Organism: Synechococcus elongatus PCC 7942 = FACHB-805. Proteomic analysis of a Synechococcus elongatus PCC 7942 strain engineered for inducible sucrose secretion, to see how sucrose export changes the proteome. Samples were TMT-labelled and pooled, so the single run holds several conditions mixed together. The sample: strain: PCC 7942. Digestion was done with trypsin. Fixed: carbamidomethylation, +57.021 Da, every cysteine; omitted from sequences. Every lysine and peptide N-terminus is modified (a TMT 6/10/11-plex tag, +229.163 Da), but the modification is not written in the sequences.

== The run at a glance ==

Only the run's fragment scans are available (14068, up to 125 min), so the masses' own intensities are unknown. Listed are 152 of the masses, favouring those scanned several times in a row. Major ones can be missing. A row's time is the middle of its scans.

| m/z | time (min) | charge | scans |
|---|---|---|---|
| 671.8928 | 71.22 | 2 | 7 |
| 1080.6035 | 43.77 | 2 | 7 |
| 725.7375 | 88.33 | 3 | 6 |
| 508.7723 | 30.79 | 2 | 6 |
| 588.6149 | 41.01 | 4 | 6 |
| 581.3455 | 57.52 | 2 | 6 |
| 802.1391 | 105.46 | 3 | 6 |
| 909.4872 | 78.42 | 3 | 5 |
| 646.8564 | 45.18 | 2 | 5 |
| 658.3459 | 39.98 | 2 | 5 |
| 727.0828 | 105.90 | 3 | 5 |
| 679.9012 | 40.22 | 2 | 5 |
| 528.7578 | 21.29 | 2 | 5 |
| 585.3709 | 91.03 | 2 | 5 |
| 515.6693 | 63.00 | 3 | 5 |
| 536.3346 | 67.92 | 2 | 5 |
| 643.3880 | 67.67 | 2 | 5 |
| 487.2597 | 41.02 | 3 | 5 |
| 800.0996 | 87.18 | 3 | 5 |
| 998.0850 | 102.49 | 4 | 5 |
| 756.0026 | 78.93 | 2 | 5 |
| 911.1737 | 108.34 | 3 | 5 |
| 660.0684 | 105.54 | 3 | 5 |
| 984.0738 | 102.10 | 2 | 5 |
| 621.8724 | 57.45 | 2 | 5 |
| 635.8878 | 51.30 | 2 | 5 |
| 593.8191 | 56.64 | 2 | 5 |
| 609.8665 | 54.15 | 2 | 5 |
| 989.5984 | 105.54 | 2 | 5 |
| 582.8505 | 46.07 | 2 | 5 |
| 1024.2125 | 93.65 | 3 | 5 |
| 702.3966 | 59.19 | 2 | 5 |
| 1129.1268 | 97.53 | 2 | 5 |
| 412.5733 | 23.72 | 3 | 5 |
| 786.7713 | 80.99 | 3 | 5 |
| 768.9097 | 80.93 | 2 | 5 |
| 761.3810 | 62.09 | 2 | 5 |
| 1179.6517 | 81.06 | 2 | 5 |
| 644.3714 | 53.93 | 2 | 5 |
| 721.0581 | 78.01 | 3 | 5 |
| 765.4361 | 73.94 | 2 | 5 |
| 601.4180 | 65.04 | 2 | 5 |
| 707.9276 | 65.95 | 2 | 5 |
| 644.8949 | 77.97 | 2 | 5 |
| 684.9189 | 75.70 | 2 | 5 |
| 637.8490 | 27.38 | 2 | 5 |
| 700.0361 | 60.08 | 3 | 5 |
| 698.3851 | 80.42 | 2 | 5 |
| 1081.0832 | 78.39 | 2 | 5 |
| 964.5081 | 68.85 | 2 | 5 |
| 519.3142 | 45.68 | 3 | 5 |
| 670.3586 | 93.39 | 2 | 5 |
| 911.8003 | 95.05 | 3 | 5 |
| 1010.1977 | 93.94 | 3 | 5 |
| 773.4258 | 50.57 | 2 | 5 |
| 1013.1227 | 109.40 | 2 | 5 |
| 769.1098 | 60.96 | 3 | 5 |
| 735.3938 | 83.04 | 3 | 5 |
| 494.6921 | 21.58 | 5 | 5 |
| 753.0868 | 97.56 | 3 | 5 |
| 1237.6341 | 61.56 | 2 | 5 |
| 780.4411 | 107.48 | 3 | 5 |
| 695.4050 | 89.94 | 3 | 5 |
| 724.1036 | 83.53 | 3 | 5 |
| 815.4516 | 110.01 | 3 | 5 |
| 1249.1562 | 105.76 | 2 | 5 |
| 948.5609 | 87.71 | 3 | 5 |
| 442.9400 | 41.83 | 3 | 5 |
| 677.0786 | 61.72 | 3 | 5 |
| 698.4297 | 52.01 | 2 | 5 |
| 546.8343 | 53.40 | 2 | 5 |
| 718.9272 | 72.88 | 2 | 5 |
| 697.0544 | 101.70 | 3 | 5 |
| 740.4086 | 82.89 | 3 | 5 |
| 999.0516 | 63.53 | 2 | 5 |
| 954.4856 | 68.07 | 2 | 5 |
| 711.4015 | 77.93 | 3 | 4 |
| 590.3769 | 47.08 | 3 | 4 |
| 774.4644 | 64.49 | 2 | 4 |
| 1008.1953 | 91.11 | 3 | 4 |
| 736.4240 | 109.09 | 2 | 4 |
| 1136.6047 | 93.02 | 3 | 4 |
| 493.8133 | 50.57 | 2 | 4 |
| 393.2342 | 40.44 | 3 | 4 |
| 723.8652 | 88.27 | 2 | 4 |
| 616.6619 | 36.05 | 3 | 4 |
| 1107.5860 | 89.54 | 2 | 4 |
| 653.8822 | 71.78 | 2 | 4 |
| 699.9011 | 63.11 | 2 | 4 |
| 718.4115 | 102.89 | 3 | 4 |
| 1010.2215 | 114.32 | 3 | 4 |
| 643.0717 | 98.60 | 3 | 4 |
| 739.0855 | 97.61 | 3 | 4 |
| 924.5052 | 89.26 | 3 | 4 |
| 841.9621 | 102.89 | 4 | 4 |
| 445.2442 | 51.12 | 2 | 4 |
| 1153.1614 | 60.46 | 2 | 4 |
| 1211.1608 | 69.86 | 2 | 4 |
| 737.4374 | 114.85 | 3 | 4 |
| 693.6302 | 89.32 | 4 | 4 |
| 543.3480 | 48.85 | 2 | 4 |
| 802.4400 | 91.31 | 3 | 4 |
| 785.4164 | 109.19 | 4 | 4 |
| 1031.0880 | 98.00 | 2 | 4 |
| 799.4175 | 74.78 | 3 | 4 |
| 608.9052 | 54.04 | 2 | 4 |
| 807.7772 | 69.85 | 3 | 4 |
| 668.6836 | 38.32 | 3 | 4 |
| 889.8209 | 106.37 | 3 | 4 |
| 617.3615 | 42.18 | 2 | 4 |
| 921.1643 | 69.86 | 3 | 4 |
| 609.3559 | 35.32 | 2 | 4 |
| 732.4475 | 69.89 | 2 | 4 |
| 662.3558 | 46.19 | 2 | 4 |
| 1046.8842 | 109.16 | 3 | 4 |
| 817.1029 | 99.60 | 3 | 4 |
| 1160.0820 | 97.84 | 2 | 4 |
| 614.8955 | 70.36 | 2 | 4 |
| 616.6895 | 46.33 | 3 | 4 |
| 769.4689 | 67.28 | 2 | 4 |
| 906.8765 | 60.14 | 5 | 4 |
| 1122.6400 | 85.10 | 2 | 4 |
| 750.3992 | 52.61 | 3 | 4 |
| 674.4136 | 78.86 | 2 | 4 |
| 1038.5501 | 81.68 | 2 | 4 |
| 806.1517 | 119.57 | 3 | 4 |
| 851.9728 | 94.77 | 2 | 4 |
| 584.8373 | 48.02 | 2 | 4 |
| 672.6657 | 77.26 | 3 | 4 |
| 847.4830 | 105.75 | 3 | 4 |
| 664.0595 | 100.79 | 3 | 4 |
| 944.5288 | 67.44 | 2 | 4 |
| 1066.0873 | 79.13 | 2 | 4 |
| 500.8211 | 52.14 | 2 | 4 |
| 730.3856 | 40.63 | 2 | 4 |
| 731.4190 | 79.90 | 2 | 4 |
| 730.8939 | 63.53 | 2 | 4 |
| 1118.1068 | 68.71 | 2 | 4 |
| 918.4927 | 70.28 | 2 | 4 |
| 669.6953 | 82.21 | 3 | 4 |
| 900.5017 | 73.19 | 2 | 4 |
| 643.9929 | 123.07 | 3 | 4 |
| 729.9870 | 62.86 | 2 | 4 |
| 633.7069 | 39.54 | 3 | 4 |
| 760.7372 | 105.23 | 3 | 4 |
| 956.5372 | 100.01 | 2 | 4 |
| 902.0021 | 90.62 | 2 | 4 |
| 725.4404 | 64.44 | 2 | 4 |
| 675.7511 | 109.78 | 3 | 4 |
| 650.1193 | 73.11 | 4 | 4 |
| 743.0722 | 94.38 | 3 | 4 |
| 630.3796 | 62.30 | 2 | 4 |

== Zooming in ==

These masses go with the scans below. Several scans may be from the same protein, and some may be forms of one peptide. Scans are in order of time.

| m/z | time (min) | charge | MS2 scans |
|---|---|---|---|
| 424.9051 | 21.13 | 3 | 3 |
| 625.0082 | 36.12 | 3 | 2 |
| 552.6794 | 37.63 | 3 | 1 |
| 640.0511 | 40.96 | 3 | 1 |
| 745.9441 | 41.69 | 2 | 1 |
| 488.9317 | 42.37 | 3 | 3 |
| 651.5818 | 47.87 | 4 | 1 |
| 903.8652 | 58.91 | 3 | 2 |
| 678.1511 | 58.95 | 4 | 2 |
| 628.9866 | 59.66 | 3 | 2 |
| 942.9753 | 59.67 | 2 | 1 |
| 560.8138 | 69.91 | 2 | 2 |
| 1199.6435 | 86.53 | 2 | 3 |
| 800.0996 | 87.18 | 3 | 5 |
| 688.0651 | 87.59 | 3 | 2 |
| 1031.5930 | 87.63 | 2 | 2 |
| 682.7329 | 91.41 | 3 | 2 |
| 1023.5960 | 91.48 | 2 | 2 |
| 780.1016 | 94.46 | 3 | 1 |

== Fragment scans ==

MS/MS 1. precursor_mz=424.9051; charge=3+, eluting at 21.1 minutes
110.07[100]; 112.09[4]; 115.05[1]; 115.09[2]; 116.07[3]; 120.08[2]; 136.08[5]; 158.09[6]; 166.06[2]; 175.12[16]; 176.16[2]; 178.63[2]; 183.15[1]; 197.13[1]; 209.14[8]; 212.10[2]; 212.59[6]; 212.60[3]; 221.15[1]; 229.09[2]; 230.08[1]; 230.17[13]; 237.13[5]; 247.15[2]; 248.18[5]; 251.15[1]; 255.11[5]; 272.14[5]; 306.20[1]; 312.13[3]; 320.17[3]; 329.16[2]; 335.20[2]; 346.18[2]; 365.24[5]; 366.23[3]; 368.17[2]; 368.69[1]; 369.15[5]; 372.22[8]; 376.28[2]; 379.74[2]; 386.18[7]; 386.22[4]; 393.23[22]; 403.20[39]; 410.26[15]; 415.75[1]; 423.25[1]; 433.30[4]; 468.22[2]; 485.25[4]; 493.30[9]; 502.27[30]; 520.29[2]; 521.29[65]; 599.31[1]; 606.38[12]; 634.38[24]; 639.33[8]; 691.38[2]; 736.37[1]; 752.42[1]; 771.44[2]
Fragment annotation:
175.12 → y1 +R
346.18 → y3 +GN
403.20 → y4 +G
502.27 → y5 +V
639.33 → y6 +H
320.17 → y6++
752.42 → y7 +I
393.23 → b1 +Y
521.29 → b2 +Q
634.38 → b3 +I
771.44 → b4 +H
386.22 → b4++
158.09 → y1-NH3
272.14 → y2-NH3
329.16 → y3-NH3
386.18 → y4-NH3
485.25 → y5-NH3
365.24 → a1
493.30 → a2
606.38 → a3
115.05 → internal-GG
209.14 → internal-HV-CO
229.09 → internal-GGN
237.13 → internal-HV
251.15 → internal-IH
110.07 → imm H
112.09 → imm R-NH3
136.08 → imm Y
230.17 → cleaved tag
Likeliest peptide: YQIHVGGNR (0.99)

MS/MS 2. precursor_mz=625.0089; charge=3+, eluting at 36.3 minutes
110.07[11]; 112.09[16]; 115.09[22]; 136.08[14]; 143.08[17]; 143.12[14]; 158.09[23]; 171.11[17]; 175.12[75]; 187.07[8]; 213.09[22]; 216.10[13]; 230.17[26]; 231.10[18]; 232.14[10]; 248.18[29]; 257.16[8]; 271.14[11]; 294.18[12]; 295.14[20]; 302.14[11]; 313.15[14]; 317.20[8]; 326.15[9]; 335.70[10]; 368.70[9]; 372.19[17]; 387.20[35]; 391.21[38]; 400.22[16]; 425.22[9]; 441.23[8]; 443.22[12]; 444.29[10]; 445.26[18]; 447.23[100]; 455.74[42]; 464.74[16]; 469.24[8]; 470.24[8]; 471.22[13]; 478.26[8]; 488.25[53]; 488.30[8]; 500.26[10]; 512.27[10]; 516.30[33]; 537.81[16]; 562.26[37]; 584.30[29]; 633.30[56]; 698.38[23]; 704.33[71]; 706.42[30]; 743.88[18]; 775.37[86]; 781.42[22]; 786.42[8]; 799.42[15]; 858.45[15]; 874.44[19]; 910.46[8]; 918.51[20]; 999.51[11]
Fragment annotation:
175.12 → y1 +R
444.29 → y4 +GLV
706.42 → y6 +YV
918.51 → y8 +PD
537.81 → y9++ +R
317.20 → b1 +S
445.26 → b2 +Q
516.30 → b3 +A
799.42 → b6 +PAD
478.26 → b7++ +R
584.30 → b9++ +PD
743.88 → b12++ +YVG
158.09 → y1-NH3
257.16 → y2-NH3
488.30 → a3
112.09 → imm R-NH3
136.08 → imm Y
230.17 → cleaved tag
Likeliest peptide: SQAPADRPDYVGLVR (0.99)

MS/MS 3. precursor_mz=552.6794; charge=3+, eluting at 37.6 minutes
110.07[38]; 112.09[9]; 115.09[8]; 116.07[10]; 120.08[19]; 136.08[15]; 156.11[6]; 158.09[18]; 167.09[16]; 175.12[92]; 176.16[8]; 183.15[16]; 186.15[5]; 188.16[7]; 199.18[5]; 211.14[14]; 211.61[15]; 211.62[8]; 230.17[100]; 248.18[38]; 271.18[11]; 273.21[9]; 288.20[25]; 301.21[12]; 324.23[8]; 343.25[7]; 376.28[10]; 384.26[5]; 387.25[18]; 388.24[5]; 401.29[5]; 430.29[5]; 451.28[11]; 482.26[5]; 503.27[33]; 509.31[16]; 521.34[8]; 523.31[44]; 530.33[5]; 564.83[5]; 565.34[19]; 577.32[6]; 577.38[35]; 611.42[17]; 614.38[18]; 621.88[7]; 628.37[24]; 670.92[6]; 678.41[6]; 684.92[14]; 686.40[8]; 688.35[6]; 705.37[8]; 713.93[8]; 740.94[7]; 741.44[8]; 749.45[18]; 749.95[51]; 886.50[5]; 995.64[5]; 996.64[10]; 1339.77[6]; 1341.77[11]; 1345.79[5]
Fragment annotation:
175.12 → y1 +R
288.20 → y2 +L
401.29 → y3 +L
611.42 → y5 +PI
577.38 → y8++ +GQK
678.41 → y10++ +SD
301.21 → b1 +A
388.24 → b2 +S
503.27 → b3 +D
688.35 → b5 +GQ
523.31 → b6++ +K
628.37 → b8++ +PI
684.92 → b9++ +L
158.09 → y1-NH3
271.18 → y2-NH3
384.26 → y3-NH3
273.21 → a1
324.23 → internal-PIL
112.09 → imm R-NH3
230.17 → cleaved tag
Likeliest peptide: ASDGQKPILLR (0.99)

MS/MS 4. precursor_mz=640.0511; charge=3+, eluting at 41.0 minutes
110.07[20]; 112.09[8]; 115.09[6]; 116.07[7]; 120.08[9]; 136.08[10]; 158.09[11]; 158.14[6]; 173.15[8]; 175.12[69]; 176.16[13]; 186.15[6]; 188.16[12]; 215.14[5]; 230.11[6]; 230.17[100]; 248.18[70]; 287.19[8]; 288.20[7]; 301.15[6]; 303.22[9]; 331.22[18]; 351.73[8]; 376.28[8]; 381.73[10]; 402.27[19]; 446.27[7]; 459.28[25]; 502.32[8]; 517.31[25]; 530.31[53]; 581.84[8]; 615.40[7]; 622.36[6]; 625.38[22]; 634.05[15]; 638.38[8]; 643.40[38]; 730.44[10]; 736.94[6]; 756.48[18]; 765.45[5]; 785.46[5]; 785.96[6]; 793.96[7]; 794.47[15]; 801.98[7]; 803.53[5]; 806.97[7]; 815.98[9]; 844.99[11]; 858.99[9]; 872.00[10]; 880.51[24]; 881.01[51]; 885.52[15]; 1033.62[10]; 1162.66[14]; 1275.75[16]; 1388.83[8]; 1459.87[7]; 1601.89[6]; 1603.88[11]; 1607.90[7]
Fragment annotation:
175.12 → y1 +R
288.20 → y2 +I
446.27 → y4 +GT
803.53 → y5 +K
402.27 → y5++
1033.62 → y7 +TE
517.31 → y7++
1162.66 → y8 +E
581.84 → y8++
1275.75 → y9 +L
638.38 → y9++
1388.83 → y10 +I
1459.87 → y11 +A
730.44 → y11++
794.47 → y12++ +Q
331.22 → b1 +T
459.28 → b2 +Q
530.31 → b3 +A
643.40 → b4 +I
756.48 → b5 +L
885.52 → b6 +E
736.94 → b9++ +TEK
765.45 → b10++ +G
815.98 → b11++ +T
158.09 → y1-NH3
785.46 → y12-H2O++
785.96 → y12-NH3++
806.97 → b11-H2O++
303.22 → a1
502.32 → a3
615.40 → a4
634.05 → p-H2O+++
215.14 → internal-TI
112.09 → imm R-NH3
230.17 → cleaved tag
Likeliest peptide: TQAILETEKGTIR (0.99)

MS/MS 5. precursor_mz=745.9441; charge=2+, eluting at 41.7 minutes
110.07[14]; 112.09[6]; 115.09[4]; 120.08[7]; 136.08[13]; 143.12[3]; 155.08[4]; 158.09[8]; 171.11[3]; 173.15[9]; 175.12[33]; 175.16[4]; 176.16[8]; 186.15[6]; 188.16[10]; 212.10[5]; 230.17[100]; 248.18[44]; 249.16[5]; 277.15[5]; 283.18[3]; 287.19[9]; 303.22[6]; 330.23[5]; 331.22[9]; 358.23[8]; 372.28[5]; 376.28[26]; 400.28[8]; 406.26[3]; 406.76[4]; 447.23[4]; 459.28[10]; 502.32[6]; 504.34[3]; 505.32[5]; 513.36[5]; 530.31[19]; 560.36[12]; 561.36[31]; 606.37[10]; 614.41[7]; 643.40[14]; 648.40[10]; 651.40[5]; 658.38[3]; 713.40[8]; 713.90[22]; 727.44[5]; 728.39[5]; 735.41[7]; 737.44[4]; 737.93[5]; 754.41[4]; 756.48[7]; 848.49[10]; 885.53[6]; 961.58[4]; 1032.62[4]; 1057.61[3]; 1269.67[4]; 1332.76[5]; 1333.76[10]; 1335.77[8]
Compared with scan 4, the neutral mass is about 427.26 Da lighter. Recurring here: scan 4's b1, b2, b3, b4, b5 and b6. Shifted by that mass: scan 4's y5 to 376.28 (y1 here), y7 to 606.37 (y3 here), y8 to 735.41 (y4 here), y9 to 848.49 (y5 here), y10 to 961.58 (y6 here).
Fragment annotation:
376.28 → y1 +K
505.32 → y2 +E
606.37 → y3 +T
735.41 → y4 +E
848.49 → y5 +L
961.58 → y6 +I
1032.62 → y7 +A
331.22 → b1 +T
459.28 → b2 +Q
530.31 → b3 +A
643.40 → b4 +I
756.48 → b5 +L
885.53 → b6 +E
303.22 → a1
502.32 → a3
230.17 → cleaved tag
Likeliest peptide: TQAILETEK (0.99)

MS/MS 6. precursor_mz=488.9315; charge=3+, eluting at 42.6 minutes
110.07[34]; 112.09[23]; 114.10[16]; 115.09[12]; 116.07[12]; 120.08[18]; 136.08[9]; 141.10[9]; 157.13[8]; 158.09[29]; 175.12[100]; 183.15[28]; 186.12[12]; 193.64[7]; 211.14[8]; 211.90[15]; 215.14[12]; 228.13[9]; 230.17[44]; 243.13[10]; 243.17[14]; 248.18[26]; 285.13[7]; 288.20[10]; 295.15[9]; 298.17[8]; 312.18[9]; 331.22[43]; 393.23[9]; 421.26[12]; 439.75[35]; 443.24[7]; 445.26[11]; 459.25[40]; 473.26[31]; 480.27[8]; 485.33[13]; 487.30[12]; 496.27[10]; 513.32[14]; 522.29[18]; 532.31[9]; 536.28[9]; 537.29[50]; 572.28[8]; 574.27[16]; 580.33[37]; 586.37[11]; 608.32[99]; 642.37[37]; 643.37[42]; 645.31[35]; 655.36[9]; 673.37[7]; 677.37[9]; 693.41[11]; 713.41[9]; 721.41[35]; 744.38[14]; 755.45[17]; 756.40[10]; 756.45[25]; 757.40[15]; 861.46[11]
Fragment annotation:
175.12 → y1 +R
312.18 → y2 +H
459.25 → y3 +F
574.27 → y4 +D
645.31 → y5 +A
744.38 → y6 +V
393.23 → b1 +Y
480.27 → b2 +S
537.29 → b3 +G
608.32 → b4 +A
721.41 → b5 +L
158.09 → y1-NH3
295.15 → y2-NH3
580.33 → a4
693.41 → a5
285.13 → internal-FH
110.07 → imm H
112.09 → imm R-NH3
120.08 → imm F
136.08 → imm Y
230.17 → cleaved tag
Likeliest peptide: YSGALVADFHR (0.99)
Apparently also in the isolation window: GGEISVRDFVR (3+), giving y3 421.26, b3 473.26, y4 536.28, b5 673.37

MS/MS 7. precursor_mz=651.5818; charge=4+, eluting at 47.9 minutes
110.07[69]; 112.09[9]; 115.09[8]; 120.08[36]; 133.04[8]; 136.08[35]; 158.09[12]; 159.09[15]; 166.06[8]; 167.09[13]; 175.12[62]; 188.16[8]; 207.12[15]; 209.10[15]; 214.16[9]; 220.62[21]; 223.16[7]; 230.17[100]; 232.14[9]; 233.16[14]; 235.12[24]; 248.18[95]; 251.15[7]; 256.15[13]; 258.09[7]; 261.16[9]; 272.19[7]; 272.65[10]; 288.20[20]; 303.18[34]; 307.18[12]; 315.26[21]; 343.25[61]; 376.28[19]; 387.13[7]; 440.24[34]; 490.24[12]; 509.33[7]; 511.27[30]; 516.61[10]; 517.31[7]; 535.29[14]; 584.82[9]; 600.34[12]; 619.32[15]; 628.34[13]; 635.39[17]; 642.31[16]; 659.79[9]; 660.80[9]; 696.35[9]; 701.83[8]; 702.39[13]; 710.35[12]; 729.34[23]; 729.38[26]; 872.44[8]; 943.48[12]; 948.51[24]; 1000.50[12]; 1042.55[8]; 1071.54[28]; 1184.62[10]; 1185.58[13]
Fragment annotation:
175.12 → y1 +R
232.14 → y2 +G
303.18 → y3 +A
440.24 → y4 +H
220.62 → y4++
511.27 → y5 +A
642.31 → y6 +M
729.34 → y7 +S
943.48 → y9 +TL
1000.50 → y10 +G
1184.62 → y12 +LA
343.25 → b1 +I
600.34 → b3 +PC
729.38 → b4 +E
1071.54 → b7 +IND
1185.58 → b8 +N
710.35 → b10++ +PH
158.09 → y1-NH3
701.83 → b10-NH3++
872.44 → b14-H2O++
315.26 → a1
207.12 → internal-PH-CO
209.10 → internal-AH
223.16 → internal-HL-CO
235.12 → internal-PH
251.15 → internal-HL
258.09 → internal-PC
387.13 → internal-PCE
110.07 → imm H
112.09 → imm R-NH3
133.04 → imm C(cam)
230.17 → cleaved tag
Likeliest peptide: IPCEINDNPHLAGTLSMAHAGR (0.99)

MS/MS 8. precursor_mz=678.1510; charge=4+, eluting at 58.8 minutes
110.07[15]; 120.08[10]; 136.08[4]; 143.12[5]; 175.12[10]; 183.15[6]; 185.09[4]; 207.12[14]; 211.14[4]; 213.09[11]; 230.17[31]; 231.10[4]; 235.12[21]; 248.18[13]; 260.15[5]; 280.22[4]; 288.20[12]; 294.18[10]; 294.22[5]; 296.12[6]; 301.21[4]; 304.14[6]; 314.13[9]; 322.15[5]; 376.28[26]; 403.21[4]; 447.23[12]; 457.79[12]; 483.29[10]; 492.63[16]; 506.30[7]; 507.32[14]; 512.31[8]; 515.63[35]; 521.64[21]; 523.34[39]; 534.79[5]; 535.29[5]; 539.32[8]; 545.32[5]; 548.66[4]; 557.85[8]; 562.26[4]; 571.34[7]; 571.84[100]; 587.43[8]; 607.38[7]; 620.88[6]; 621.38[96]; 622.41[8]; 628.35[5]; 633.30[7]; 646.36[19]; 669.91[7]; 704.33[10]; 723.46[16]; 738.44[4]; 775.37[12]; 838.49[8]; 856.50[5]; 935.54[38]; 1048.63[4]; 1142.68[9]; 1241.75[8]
Fragment annotation:
376.28 → y1 +K
523.34 → y2 +F
622.41 → y3 +V
723.46 → y4 +T
838.49 → y5 +D
935.54 → y6 +P
1048.63 → y7 +L
587.43 → b1 +K
294.22 → b1++
457.79 → b4++ +PTE
507.32 → b5++ +V
1142.68 → b6 +E
571.84 → b6++
1241.75 → b7 +V
621.38 → b7++
669.91 → b8++ +P
738.44 → b9++ +H
492.63 → b9+++
521.64 → b10+++ +S
183.15 → internal-LP-CO
185.09 → internal-PD-CO
207.12 → internal-PH-CO
211.14 → internal-LP
213.09 → internal-PD
231.10 → internal-TE
235.12 → internal-PH
296.12 → internal-PDT-H2O
304.14 → internal-PHS-H2O
314.13 → internal-PDT
322.15 → internal-PHS
110.07 → imm H
120.08 → imm F
230.17 → cleaved tag
Likeliest peptide: KPTEVEVPHSVLPDTVFK (0.99)

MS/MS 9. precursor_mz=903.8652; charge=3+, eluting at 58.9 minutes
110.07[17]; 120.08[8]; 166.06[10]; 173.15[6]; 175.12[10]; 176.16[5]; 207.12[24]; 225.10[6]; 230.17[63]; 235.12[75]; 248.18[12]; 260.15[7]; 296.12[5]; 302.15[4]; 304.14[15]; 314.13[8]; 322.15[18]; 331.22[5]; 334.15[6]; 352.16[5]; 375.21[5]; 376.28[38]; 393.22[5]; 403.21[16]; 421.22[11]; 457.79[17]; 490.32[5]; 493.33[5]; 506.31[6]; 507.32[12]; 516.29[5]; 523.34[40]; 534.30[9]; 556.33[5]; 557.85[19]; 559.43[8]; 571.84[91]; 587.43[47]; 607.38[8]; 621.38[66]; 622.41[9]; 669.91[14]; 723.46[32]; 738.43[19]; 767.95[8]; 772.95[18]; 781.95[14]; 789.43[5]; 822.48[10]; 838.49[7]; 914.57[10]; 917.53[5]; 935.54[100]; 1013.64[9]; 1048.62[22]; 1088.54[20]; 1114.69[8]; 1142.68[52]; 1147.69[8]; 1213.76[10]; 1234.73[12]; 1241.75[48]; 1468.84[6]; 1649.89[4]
The same neutral mass as scan 8, in a different charge state and at about the same time. Recurring here: that scan's b9++, y1, y2, y3, y4, y5, y6 and y7.
Fragment annotation:
376.28 → y1 +K
523.34 → y2 +F
622.41 → y3 +V
723.46 → y4 +T
838.49 → y5 +D
935.54 → y6 +P
1048.62 → y7 +L
1147.69 → y8 +V
1234.73 → y9 +S
1468.84 → y11 +PH
587.43 → b1 +K
914.57 → b4 +PTE
457.79 → b4++
1013.64 → b5 +V
507.32 → b5++
1142.68 → b6 +E
571.84 → b6++
1241.75 → b7 +V
621.38 → b7++
669.91 → b8++ +P
738.43 → b9++ +H
781.95 → b10++ +S
917.53 → y6-H2O
772.95 → b10-H2O++
822.48 → b11-H2O++
559.43 → a1
1114.69 → a6
1213.76 → a7
207.12 → internal-PH-CO
225.10 → internal-HS
235.12 → internal-PH
296.12 → internal-PDT-H2O
304.14 → internal-PHS-H2O
314.13 → internal-PDT
322.15 → internal-PHS
421.22 → internal-VPHS
534.30 → internal-PHSVL
110.07 → imm H
120.08 → imm F
230.17 → cleaved tag
Likeliest peptide: KPTEVEVPHSVLPDTVFK (0.99)

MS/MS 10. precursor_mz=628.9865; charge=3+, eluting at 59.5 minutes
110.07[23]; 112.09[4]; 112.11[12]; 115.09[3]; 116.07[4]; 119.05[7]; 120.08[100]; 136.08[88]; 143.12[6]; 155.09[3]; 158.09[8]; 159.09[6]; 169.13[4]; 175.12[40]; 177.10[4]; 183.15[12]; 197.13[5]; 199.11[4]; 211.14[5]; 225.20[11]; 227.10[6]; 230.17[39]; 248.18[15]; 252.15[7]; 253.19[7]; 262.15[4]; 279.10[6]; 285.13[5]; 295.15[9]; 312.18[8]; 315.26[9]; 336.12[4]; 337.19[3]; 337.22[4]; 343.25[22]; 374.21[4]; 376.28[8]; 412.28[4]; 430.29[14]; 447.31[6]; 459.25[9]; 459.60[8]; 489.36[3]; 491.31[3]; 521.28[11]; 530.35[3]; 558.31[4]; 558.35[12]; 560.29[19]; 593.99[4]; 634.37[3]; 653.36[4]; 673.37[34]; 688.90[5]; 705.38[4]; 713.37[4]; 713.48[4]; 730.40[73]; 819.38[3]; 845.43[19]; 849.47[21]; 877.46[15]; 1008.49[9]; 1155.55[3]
Fragment annotation:
175.12 → y1 +R
312.18 → y2 +H
459.25 → y3 +F
560.29 → y4 +T
337.19 → y5++ +L
845.43 → y7 +DG
1008.49 → y8 +Y
343.25 → b1 +L
430.29 → b2 +S
558.35 → b3 +Q
673.37 → b4 +D
730.40 → b5 +G
877.46 → b6 +F
1155.55 → b8 +YD
158.09 → y1-NH3
295.15 → y2-NH3
412.28 → b2-H2O
713.37 → b5-NH3
315.26 → a1
530.35 → a3
849.47 → a6
279.10 → internal-YD
285.13 → internal-FH
336.12 → internal-YDG
110.07 → imm H
112.09 → imm R-NH3
120.08 → imm F
136.08 → imm Y
230.17 → cleaved tag
Likeliest peptide: LSQDGFYDGLTFHR (0.99)

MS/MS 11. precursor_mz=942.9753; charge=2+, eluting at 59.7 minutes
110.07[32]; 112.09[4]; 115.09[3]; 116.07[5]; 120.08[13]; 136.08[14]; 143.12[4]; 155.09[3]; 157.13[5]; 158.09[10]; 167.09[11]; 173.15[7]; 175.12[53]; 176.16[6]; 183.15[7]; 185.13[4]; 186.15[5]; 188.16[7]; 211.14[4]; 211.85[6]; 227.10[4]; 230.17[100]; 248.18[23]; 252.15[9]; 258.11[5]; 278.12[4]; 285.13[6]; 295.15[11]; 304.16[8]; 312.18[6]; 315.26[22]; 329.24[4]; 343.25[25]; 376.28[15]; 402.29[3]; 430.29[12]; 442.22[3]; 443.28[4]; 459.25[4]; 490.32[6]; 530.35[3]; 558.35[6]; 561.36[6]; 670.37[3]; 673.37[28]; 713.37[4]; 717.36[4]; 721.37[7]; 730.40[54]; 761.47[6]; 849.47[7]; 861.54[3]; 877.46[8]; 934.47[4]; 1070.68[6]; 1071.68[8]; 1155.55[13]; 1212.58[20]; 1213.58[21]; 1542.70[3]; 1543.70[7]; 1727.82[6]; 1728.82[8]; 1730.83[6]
Same neutral mass as scan 10, in a different charge state and at about the same time. Shared peaks include scan 10's b3, b4, b5, b6, b8, y1, y2 and y3.
Fragment annotation:
175.12 → y1 +R
312.18 → y2 +H
459.25 → y3 +F
1542.70 → y13
343.25 → b1 +L
430.29 → b2 +S
558.35 → b3 +Q
673.37 → b4 +D
730.40 → b5 +G
877.46 → b6 +F
1155.55 → b8 +YD
1212.58 → b9 +G
158.09 → y1-NH3
295.15 → y2-NH3
442.22 → y3-NH3
713.37 → b5-NH3
315.26 → a1
402.29 → a2
530.35 → a3
849.47 → a6
934.47 → p-NH3++
285.13 → internal-FH
110.07 → imm H
112.09 → imm R-NH3
120.08 → imm F
136.08 → imm Y
230.17 → cleaved tag
1213.58 → b9 isotope
Likeliest peptide: LSQDGFYDGLTFHR (0.99)

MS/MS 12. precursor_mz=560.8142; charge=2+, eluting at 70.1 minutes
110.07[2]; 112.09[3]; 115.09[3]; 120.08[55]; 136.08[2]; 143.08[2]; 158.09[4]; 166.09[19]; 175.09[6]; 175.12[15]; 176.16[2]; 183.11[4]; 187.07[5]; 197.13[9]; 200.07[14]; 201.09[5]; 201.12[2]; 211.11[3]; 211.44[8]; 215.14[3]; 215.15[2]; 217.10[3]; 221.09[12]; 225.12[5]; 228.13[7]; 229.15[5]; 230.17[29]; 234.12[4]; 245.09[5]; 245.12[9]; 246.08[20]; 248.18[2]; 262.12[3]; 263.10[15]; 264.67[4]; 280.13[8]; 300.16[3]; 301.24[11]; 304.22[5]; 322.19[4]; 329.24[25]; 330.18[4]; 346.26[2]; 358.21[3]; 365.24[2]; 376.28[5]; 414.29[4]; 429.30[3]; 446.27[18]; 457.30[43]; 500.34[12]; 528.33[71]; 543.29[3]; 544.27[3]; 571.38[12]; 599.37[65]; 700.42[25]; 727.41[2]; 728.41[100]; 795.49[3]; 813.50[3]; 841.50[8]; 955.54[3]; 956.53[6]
Fragment annotation:
166.09 → y1 +F
280.13 → y2 +N
329.24 → b1 +V
457.30 → b2 +Q
528.33 → b3 +A
599.37 → b4 +A
728.41 → b5 +E
841.50 → b6 +L
955.54 → b7 +N
262.12 → y2-H2O
263.10 → y2-NH3
301.24 → a1
429.30 → a2
500.34 → a3
571.38 → a4
700.42 → a5
813.50 → a6
115.09 → internal-AA-CO
143.08 → internal-AA
201.09 → internal-AE
228.13 → internal-LN
120.08 → imm F
230.17 → cleaved tag
Likeliest peptide: VQAAELNF (0.99)

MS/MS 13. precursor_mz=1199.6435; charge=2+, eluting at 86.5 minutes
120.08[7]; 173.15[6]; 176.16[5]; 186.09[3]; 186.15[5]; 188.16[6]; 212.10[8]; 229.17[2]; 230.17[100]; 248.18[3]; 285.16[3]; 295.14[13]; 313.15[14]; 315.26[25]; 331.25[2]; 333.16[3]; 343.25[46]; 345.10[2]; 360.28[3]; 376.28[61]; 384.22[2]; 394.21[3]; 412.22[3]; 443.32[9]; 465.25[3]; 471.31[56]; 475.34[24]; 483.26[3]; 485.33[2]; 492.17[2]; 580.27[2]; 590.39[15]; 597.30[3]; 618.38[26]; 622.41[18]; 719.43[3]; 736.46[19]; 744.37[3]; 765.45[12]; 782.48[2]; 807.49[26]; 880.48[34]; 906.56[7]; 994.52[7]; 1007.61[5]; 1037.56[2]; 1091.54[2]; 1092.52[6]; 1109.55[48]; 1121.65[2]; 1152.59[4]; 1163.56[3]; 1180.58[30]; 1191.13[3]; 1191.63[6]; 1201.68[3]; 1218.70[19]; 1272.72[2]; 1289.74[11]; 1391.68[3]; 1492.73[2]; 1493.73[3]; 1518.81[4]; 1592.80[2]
Fragment annotation:
376.28 → y1 +K
475.34 → y2 +V
622.41 → y3 +F
736.46 → y4 +N
807.49 → y5 +A
906.56 → y6 +V
1007.61 → y7 +T
1121.65 → y8 +N
1218.70 → y9 +P
1289.74 → y10 +A
1518.81 → y12 +ND
343.25 → b1 +L
471.31 → b2 +Q
618.38 → b3 +F
765.45 → b4 +F
880.48 → b5 +D
994.52 → b6 +N
1109.55 → b7 +D
1180.58 → b8 +A
1391.68 → b10 +PN
1492.73 → b11 +T
719.43 → y4-NH3
1201.68 → y9-NH3
1272.72 → y10-NH3
1091.54 → b7-H2O
1092.52 → b7-NH3
1163.56 → b8-NH3
315.26 → a1
443.32 → a2
590.39 → a3
1152.59 → a8
1191.13 → p-NH3++
186.09 → internal-AN
212.10 → internal-PN
285.16 → internal-VAN
295.14 → internal-PNT-H2O
313.15 → internal-PNT
333.16 → internal-ANF
345.10 → internal-DND
412.22 → internal-PNTV
483.26 → internal-PNTVA
492.17 → internal-FDND
597.30 → internal-PNTVAN
120.08 → imm F
230.17 → cleaved tag
1191.63 → p-NH3++ isotope
1493.73 → b11 isotope
Likeliest peptide: LQFFDNDAPNTVANFVK (0.99)

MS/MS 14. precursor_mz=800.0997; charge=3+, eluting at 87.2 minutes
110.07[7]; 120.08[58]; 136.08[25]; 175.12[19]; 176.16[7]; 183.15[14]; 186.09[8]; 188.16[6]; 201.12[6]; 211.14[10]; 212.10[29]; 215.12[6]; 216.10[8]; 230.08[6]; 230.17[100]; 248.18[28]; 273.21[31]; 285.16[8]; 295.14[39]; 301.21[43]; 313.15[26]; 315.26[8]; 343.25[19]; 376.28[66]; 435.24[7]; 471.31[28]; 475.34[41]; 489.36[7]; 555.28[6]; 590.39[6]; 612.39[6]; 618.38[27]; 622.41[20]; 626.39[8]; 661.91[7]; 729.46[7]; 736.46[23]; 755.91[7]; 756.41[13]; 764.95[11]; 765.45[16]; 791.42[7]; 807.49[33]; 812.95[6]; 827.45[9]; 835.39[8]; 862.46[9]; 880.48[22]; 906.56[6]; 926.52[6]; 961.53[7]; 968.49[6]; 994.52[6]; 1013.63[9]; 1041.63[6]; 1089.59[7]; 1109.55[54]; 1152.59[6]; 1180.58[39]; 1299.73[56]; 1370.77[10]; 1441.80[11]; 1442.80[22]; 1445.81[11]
Same neutral mass as scan 13, at another charge. The peaks in common include scan 13's b7, b8, y1, y2, y3, y4, y5 and y6.
Fragment annotation:
376.28 → y1 +K
475.34 → y2 +V
622.41 → y3 +F
736.46 → y4 +N
807.49 → y5 +A
906.56 → y6 +V
343.25 → b1 +L
471.31 → b2 +Q
618.38 → b3 +F
765.45 → b4 +F
880.48 → b5 +D
994.52 → b6 +N
1109.55 → b7 +D
1180.58 → b8 +A
862.46 → b5-H2O
315.26 → a1
590.39 → a3
1152.59 → a8
186.09 → internal-AN
201.12 → internal-TV
212.10 → internal-PN
216.10 → internal-NT
230.08 → internal-DN
285.16 → internal-VAN
295.14 → internal-PNT-H2O
313.15 → internal-PNT
120.08 → imm F
230.17 → cleaved tag
Likeliest peptide: LQFFDNDAPNTVANFVK (0.99)

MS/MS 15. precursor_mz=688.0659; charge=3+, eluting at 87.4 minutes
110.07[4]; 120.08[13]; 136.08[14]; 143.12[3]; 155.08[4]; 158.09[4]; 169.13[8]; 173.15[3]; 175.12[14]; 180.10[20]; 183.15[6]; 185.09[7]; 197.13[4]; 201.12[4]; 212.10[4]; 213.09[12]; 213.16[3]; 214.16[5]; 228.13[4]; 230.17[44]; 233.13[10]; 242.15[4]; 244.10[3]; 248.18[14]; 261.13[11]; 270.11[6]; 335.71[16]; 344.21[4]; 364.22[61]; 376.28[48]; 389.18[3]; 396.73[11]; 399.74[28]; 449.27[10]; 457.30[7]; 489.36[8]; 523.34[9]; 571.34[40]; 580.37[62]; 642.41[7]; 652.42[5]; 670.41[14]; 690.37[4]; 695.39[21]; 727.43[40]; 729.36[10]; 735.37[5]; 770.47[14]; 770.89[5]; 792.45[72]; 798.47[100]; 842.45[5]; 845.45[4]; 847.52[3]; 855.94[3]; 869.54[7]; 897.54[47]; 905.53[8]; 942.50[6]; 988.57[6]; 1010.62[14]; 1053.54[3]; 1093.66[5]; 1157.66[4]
Fragment annotation:
376.28 → y1 +K
523.34 → y2 +F
580.37 → y3 +G
695.39 → y4 +D
792.45 → y5 +P
396.73 → y5++
905.53 → y6 +L
344.21 → b2 +GG
457.30 → b3 +L
571.34 → b4 +N
670.41 → b5 +V
727.43 → b6 +G
798.47 → b7 +A
897.54 → b8 +V
1010.62 → b9 +L
1157.66 → b10 +M[Oxidation]
988.57 → y7-CH4SO
1093.66 → b10-CH4SO
642.41 → a5
770.47 → a7
869.54 → a8
185.09 → internal-PD-CO
213.09 → internal-PD
213.16 → internal-VL
228.13 → internal-LN
233.13 → internal-LM[Oxidation]-CO
261.13 → internal-LM[Oxidation]
270.11 → internal-PDG
120.08 → imm F
230.17 → cleaved tag
Likeliest peptide: GGLNVGAVLM[Oxidation]LPDGFK (0.99)

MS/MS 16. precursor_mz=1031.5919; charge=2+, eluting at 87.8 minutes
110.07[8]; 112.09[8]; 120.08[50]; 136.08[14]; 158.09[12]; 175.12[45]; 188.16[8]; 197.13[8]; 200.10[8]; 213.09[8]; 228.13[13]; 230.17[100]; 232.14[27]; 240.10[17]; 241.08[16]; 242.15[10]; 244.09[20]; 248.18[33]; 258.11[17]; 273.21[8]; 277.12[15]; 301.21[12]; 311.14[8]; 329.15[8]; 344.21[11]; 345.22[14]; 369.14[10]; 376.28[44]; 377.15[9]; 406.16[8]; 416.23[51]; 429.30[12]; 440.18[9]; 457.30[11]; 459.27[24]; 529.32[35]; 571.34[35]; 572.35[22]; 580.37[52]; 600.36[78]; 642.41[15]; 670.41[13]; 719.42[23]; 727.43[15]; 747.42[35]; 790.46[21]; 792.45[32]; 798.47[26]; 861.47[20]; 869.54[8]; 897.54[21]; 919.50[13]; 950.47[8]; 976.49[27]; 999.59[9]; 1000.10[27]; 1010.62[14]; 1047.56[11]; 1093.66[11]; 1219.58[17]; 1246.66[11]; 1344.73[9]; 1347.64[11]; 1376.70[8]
The same neutral mass as scan 15, at another charge and at about the same time. Recurring here: scan 15's b5, b6, b7, b8, b9, y1, y3 and y5.
Fragment annotation:
376.28 → y1 +K
580.37 → y3 +GF
792.45 → y5 +PD
344.21 → b2 +GG
457.30 → b3 +L
571.34 → b4 +N
670.41 → b5 +V
727.43 → b6 +G
798.47 → b7 +A
897.54 → b8 +V
1010.62 → b9 +L
1093.66 → b10-CH4SO
429.30 → a3
642.41 → a5
869.54 → a8
999.59 → p-CH4SO++
228.13 → internal-VGA
120.08 → imm F
230.17 → cleaved tag
Likeliest peptide: GGLNVGAVLM[Oxidation]LPDGFK (0.99)

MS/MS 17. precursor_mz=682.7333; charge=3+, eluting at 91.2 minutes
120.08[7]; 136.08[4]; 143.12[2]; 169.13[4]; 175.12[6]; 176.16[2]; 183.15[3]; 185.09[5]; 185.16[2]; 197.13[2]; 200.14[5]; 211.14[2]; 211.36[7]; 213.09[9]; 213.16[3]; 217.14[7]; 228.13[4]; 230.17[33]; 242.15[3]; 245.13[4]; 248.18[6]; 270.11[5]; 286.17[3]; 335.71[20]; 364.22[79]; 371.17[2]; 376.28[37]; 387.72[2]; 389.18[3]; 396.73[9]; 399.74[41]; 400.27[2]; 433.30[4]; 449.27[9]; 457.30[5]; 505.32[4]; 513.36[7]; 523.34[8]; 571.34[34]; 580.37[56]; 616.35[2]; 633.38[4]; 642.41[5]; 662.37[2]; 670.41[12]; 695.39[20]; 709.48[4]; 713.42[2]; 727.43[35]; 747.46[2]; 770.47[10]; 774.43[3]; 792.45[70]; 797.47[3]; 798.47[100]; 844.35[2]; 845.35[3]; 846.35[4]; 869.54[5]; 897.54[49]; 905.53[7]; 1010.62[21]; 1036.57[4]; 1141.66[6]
Compared with scan 16, the neutral mass is about 15.99 Da lighter. Shared peaks include that scan's b5, b6, b7, b8, b9, y1, y3 and y5.
Fragment annotation:
376.28 → y1 +K
523.34 → y2 +F
580.37 → y3 +G
695.39 → y4 +D
792.45 → y5 +P
396.73 → y5++
905.53 → y6 +L
1036.57 → y7 +M
457.30 → b3 +GGL
571.34 → b4 +N
670.41 → b5 +V
727.43 → b6 +G
798.47 → b7 +A
897.54 → b8 +V
1010.62 → b9 +L
1141.66 → b10 +M
774.43 → y5-H2O
387.72 → y5-H2O++
616.35 → y9-NH3++
642.41 → a5
770.47 → a7
869.54 → a8
183.15 → internal-LP-CO
185.09 → internal-PD-CO
185.16 → internal-VL-CO
200.14 → internal-LN-CO
211.14 → internal-LP
213.09 → internal-PD
213.16 → internal-VL
217.14 → internal-LM-CO
228.13 → internal-LN
245.13 → internal-LM
270.11 → internal-PDG
120.08 → imm F
230.17 → cleaved tag
Likeliest peptide: GGLNVGAVLMLPDGFK (0.99)

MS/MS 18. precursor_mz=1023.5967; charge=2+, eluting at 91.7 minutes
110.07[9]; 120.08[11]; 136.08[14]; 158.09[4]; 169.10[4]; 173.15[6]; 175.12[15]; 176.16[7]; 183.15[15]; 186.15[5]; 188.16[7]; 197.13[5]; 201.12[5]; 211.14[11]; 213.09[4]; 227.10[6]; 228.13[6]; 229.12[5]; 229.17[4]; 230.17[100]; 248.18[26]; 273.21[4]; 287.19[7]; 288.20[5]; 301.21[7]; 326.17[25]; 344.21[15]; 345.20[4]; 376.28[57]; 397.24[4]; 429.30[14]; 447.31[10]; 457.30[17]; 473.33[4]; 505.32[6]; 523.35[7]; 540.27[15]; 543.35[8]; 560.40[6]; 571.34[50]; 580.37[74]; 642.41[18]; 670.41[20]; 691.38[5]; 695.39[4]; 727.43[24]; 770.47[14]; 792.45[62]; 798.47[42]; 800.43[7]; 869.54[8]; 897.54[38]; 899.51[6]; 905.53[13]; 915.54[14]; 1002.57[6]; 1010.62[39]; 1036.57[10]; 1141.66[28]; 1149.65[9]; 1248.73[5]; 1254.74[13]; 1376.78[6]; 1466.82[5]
The same neutral mass as scan 17, at another charge and at about the same time. Recurring here: that scan's b10, y1, y2, y3, y4, y5, y6 and y7.
Fragment annotation:
376.28 → y1 +K
523.35 → y2 +F
580.37 → y3 +G
695.39 → y4 +D
792.45 → y5 +P
905.53 → y6 +L
1036.57 → y7 +M
1149.65 → y8 +L
1248.73 → y9 +V
1376.78 → y11 +GA
287.19 → b1 +G
344.21 → b2 +G
457.30 → b3 +L
571.34 → b4 +N
670.41 → b5 +V
727.43 → b6 +G
798.47 → b7 +A
897.54 → b8 +V
1010.62 → b9 +L
1141.66 → b10 +M
1254.74 → b11 +L
1466.82 → b13 +PD
429.30 → a3
543.35 → a4
642.41 → a5
770.47 → a7
869.54 → a8
183.15 → internal-LP-CO
211.14 → internal-LP
213.09 → internal-PD
228.13 → internal-LN
326.17 → internal-LPD
120.08 → imm F
230.17 → cleaved tag
Likeliest peptide: GGLNVGAVLMLPDGFK (0.99)

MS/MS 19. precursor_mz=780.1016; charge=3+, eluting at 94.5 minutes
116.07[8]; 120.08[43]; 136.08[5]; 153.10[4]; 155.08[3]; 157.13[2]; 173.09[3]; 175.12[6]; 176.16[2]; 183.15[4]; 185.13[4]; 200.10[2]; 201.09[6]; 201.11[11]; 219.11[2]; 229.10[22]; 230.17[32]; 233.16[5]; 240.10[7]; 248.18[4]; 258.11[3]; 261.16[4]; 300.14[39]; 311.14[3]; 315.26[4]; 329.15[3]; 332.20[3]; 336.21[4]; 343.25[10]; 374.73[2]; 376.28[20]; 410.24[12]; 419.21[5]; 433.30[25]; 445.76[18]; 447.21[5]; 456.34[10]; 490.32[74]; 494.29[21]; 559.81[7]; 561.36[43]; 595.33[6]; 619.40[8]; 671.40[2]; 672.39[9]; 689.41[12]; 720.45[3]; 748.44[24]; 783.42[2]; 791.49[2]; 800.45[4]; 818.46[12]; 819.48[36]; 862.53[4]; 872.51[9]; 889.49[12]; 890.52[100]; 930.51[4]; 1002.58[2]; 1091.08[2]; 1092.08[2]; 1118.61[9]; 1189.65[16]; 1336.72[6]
Fragment annotation:
376.28 → y1 +K
433.30 → y2 +G
490.32 → y3 +G
561.36 → y4 +A
689.41 → y5 +Q
818.46 → y6 +E
889.49 → y7 +A
1002.58 → y8 +L
343.25 → b1 +L
456.34 → b2 +L
619.40 → b3 +Y
748.44 → b4 +E
819.48 → b5 +A
890.52 → b6 +A
1118.61 → b8 +PM
1189.65 → b9 +A
1336.72 → b10 +F
672.39 → y5-NH3
800.45 → y6-H2O
872.51 → b6-H2O
315.26 → a1
720.45 → a4
791.49 → a5
862.53 → a6
157.13 → internal-LA-CO
173.09 → internal-EA-CO
185.13 → internal-LA
200.10 → internal-QA
201.09 → internal-EA
201.11 → internal-PM-CO
219.11 → internal-AF
229.10 → internal-PM
233.16 → internal-FL-CO
240.10 → internal-EQ-H2O
258.11 → internal-EQ
261.16 → internal-FL
300.14 → internal-APM
311.14 → internal-AEQ-H2O
329.15 → internal-AEQ
332.20 → internal-AFL
447.21 → internal-PMAF
120.08 → imm F
136.08 → imm Y
230.17 → cleaved tag
Likeliest peptide: LLYEAAPMAFLAEQAGGK (0.99)

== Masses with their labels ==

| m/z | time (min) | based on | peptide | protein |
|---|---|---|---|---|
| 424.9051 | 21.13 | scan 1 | YQIHVGGNR | petA |
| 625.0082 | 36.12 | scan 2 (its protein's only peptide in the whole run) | SQAPADRPDYVGLVR | Uncharacterized protein (Q31MB6) (rests on one peptide) |
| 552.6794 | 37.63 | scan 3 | ASDGQKPILLR | fbp |
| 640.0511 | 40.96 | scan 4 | TQAILETEKGTIR | rot |
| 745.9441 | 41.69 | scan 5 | TQAILETEK | rot |
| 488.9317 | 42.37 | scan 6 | YSGALVADFHR | fbp |
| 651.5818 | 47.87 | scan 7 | IPCEINDNPHLAGTLSMAHAGR | rot |
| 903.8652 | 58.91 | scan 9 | KPTEVEVPHSVLPDTVFK | petA |
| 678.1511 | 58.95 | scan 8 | KPTEVEVPHSVLPDTVFK | petA |
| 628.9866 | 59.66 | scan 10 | LSQDGFYDGLTFHR | rot |
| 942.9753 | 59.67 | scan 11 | LSQDGFYDGLTFHR | rot |
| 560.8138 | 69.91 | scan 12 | VQAAELNF | petA |
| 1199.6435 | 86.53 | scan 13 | LQFFDNDAPNTVANFVK | rot |
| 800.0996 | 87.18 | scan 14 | LQFFDNDAPNTVANFVK | rot |
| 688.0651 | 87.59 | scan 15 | GGLNVGAVLM[Oxidation]LPDGFK | petA |
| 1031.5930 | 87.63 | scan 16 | GGLNVGAVLM[Oxidation]LPDGFK | petA |
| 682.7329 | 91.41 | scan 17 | GGLNVGAVLMLPDGFK | petA |
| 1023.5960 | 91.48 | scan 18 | GGLNVGAVLMLPDGFK | petA |
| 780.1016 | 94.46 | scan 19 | LLYEAAPMAFLAEQAGGK | fbp |

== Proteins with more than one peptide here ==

- Scans 1, 8, 9, 12, 15, 16, 17 and 18: 4 peptides of Cytochrome f (petA, Q31NV8). These scans cover residues 70-87, 108-123, 187-195 and 317-324 of its 324 residues.
- Scans 3, 6 and 19: 3 peptides of Fructose-1,6-bisphosphatase class 1 (fbp, Q59943). These scans cover residues 252-262 and 285-313 of its 344 residues.
- Scans 4, 5, 7, 10, 11, 13 and 14: 5 peptides of Peptidyl-prolyl cis-trans isomerase (rot, P29820). These scans cover residues 2-45 and 69-90 of its 145 residues.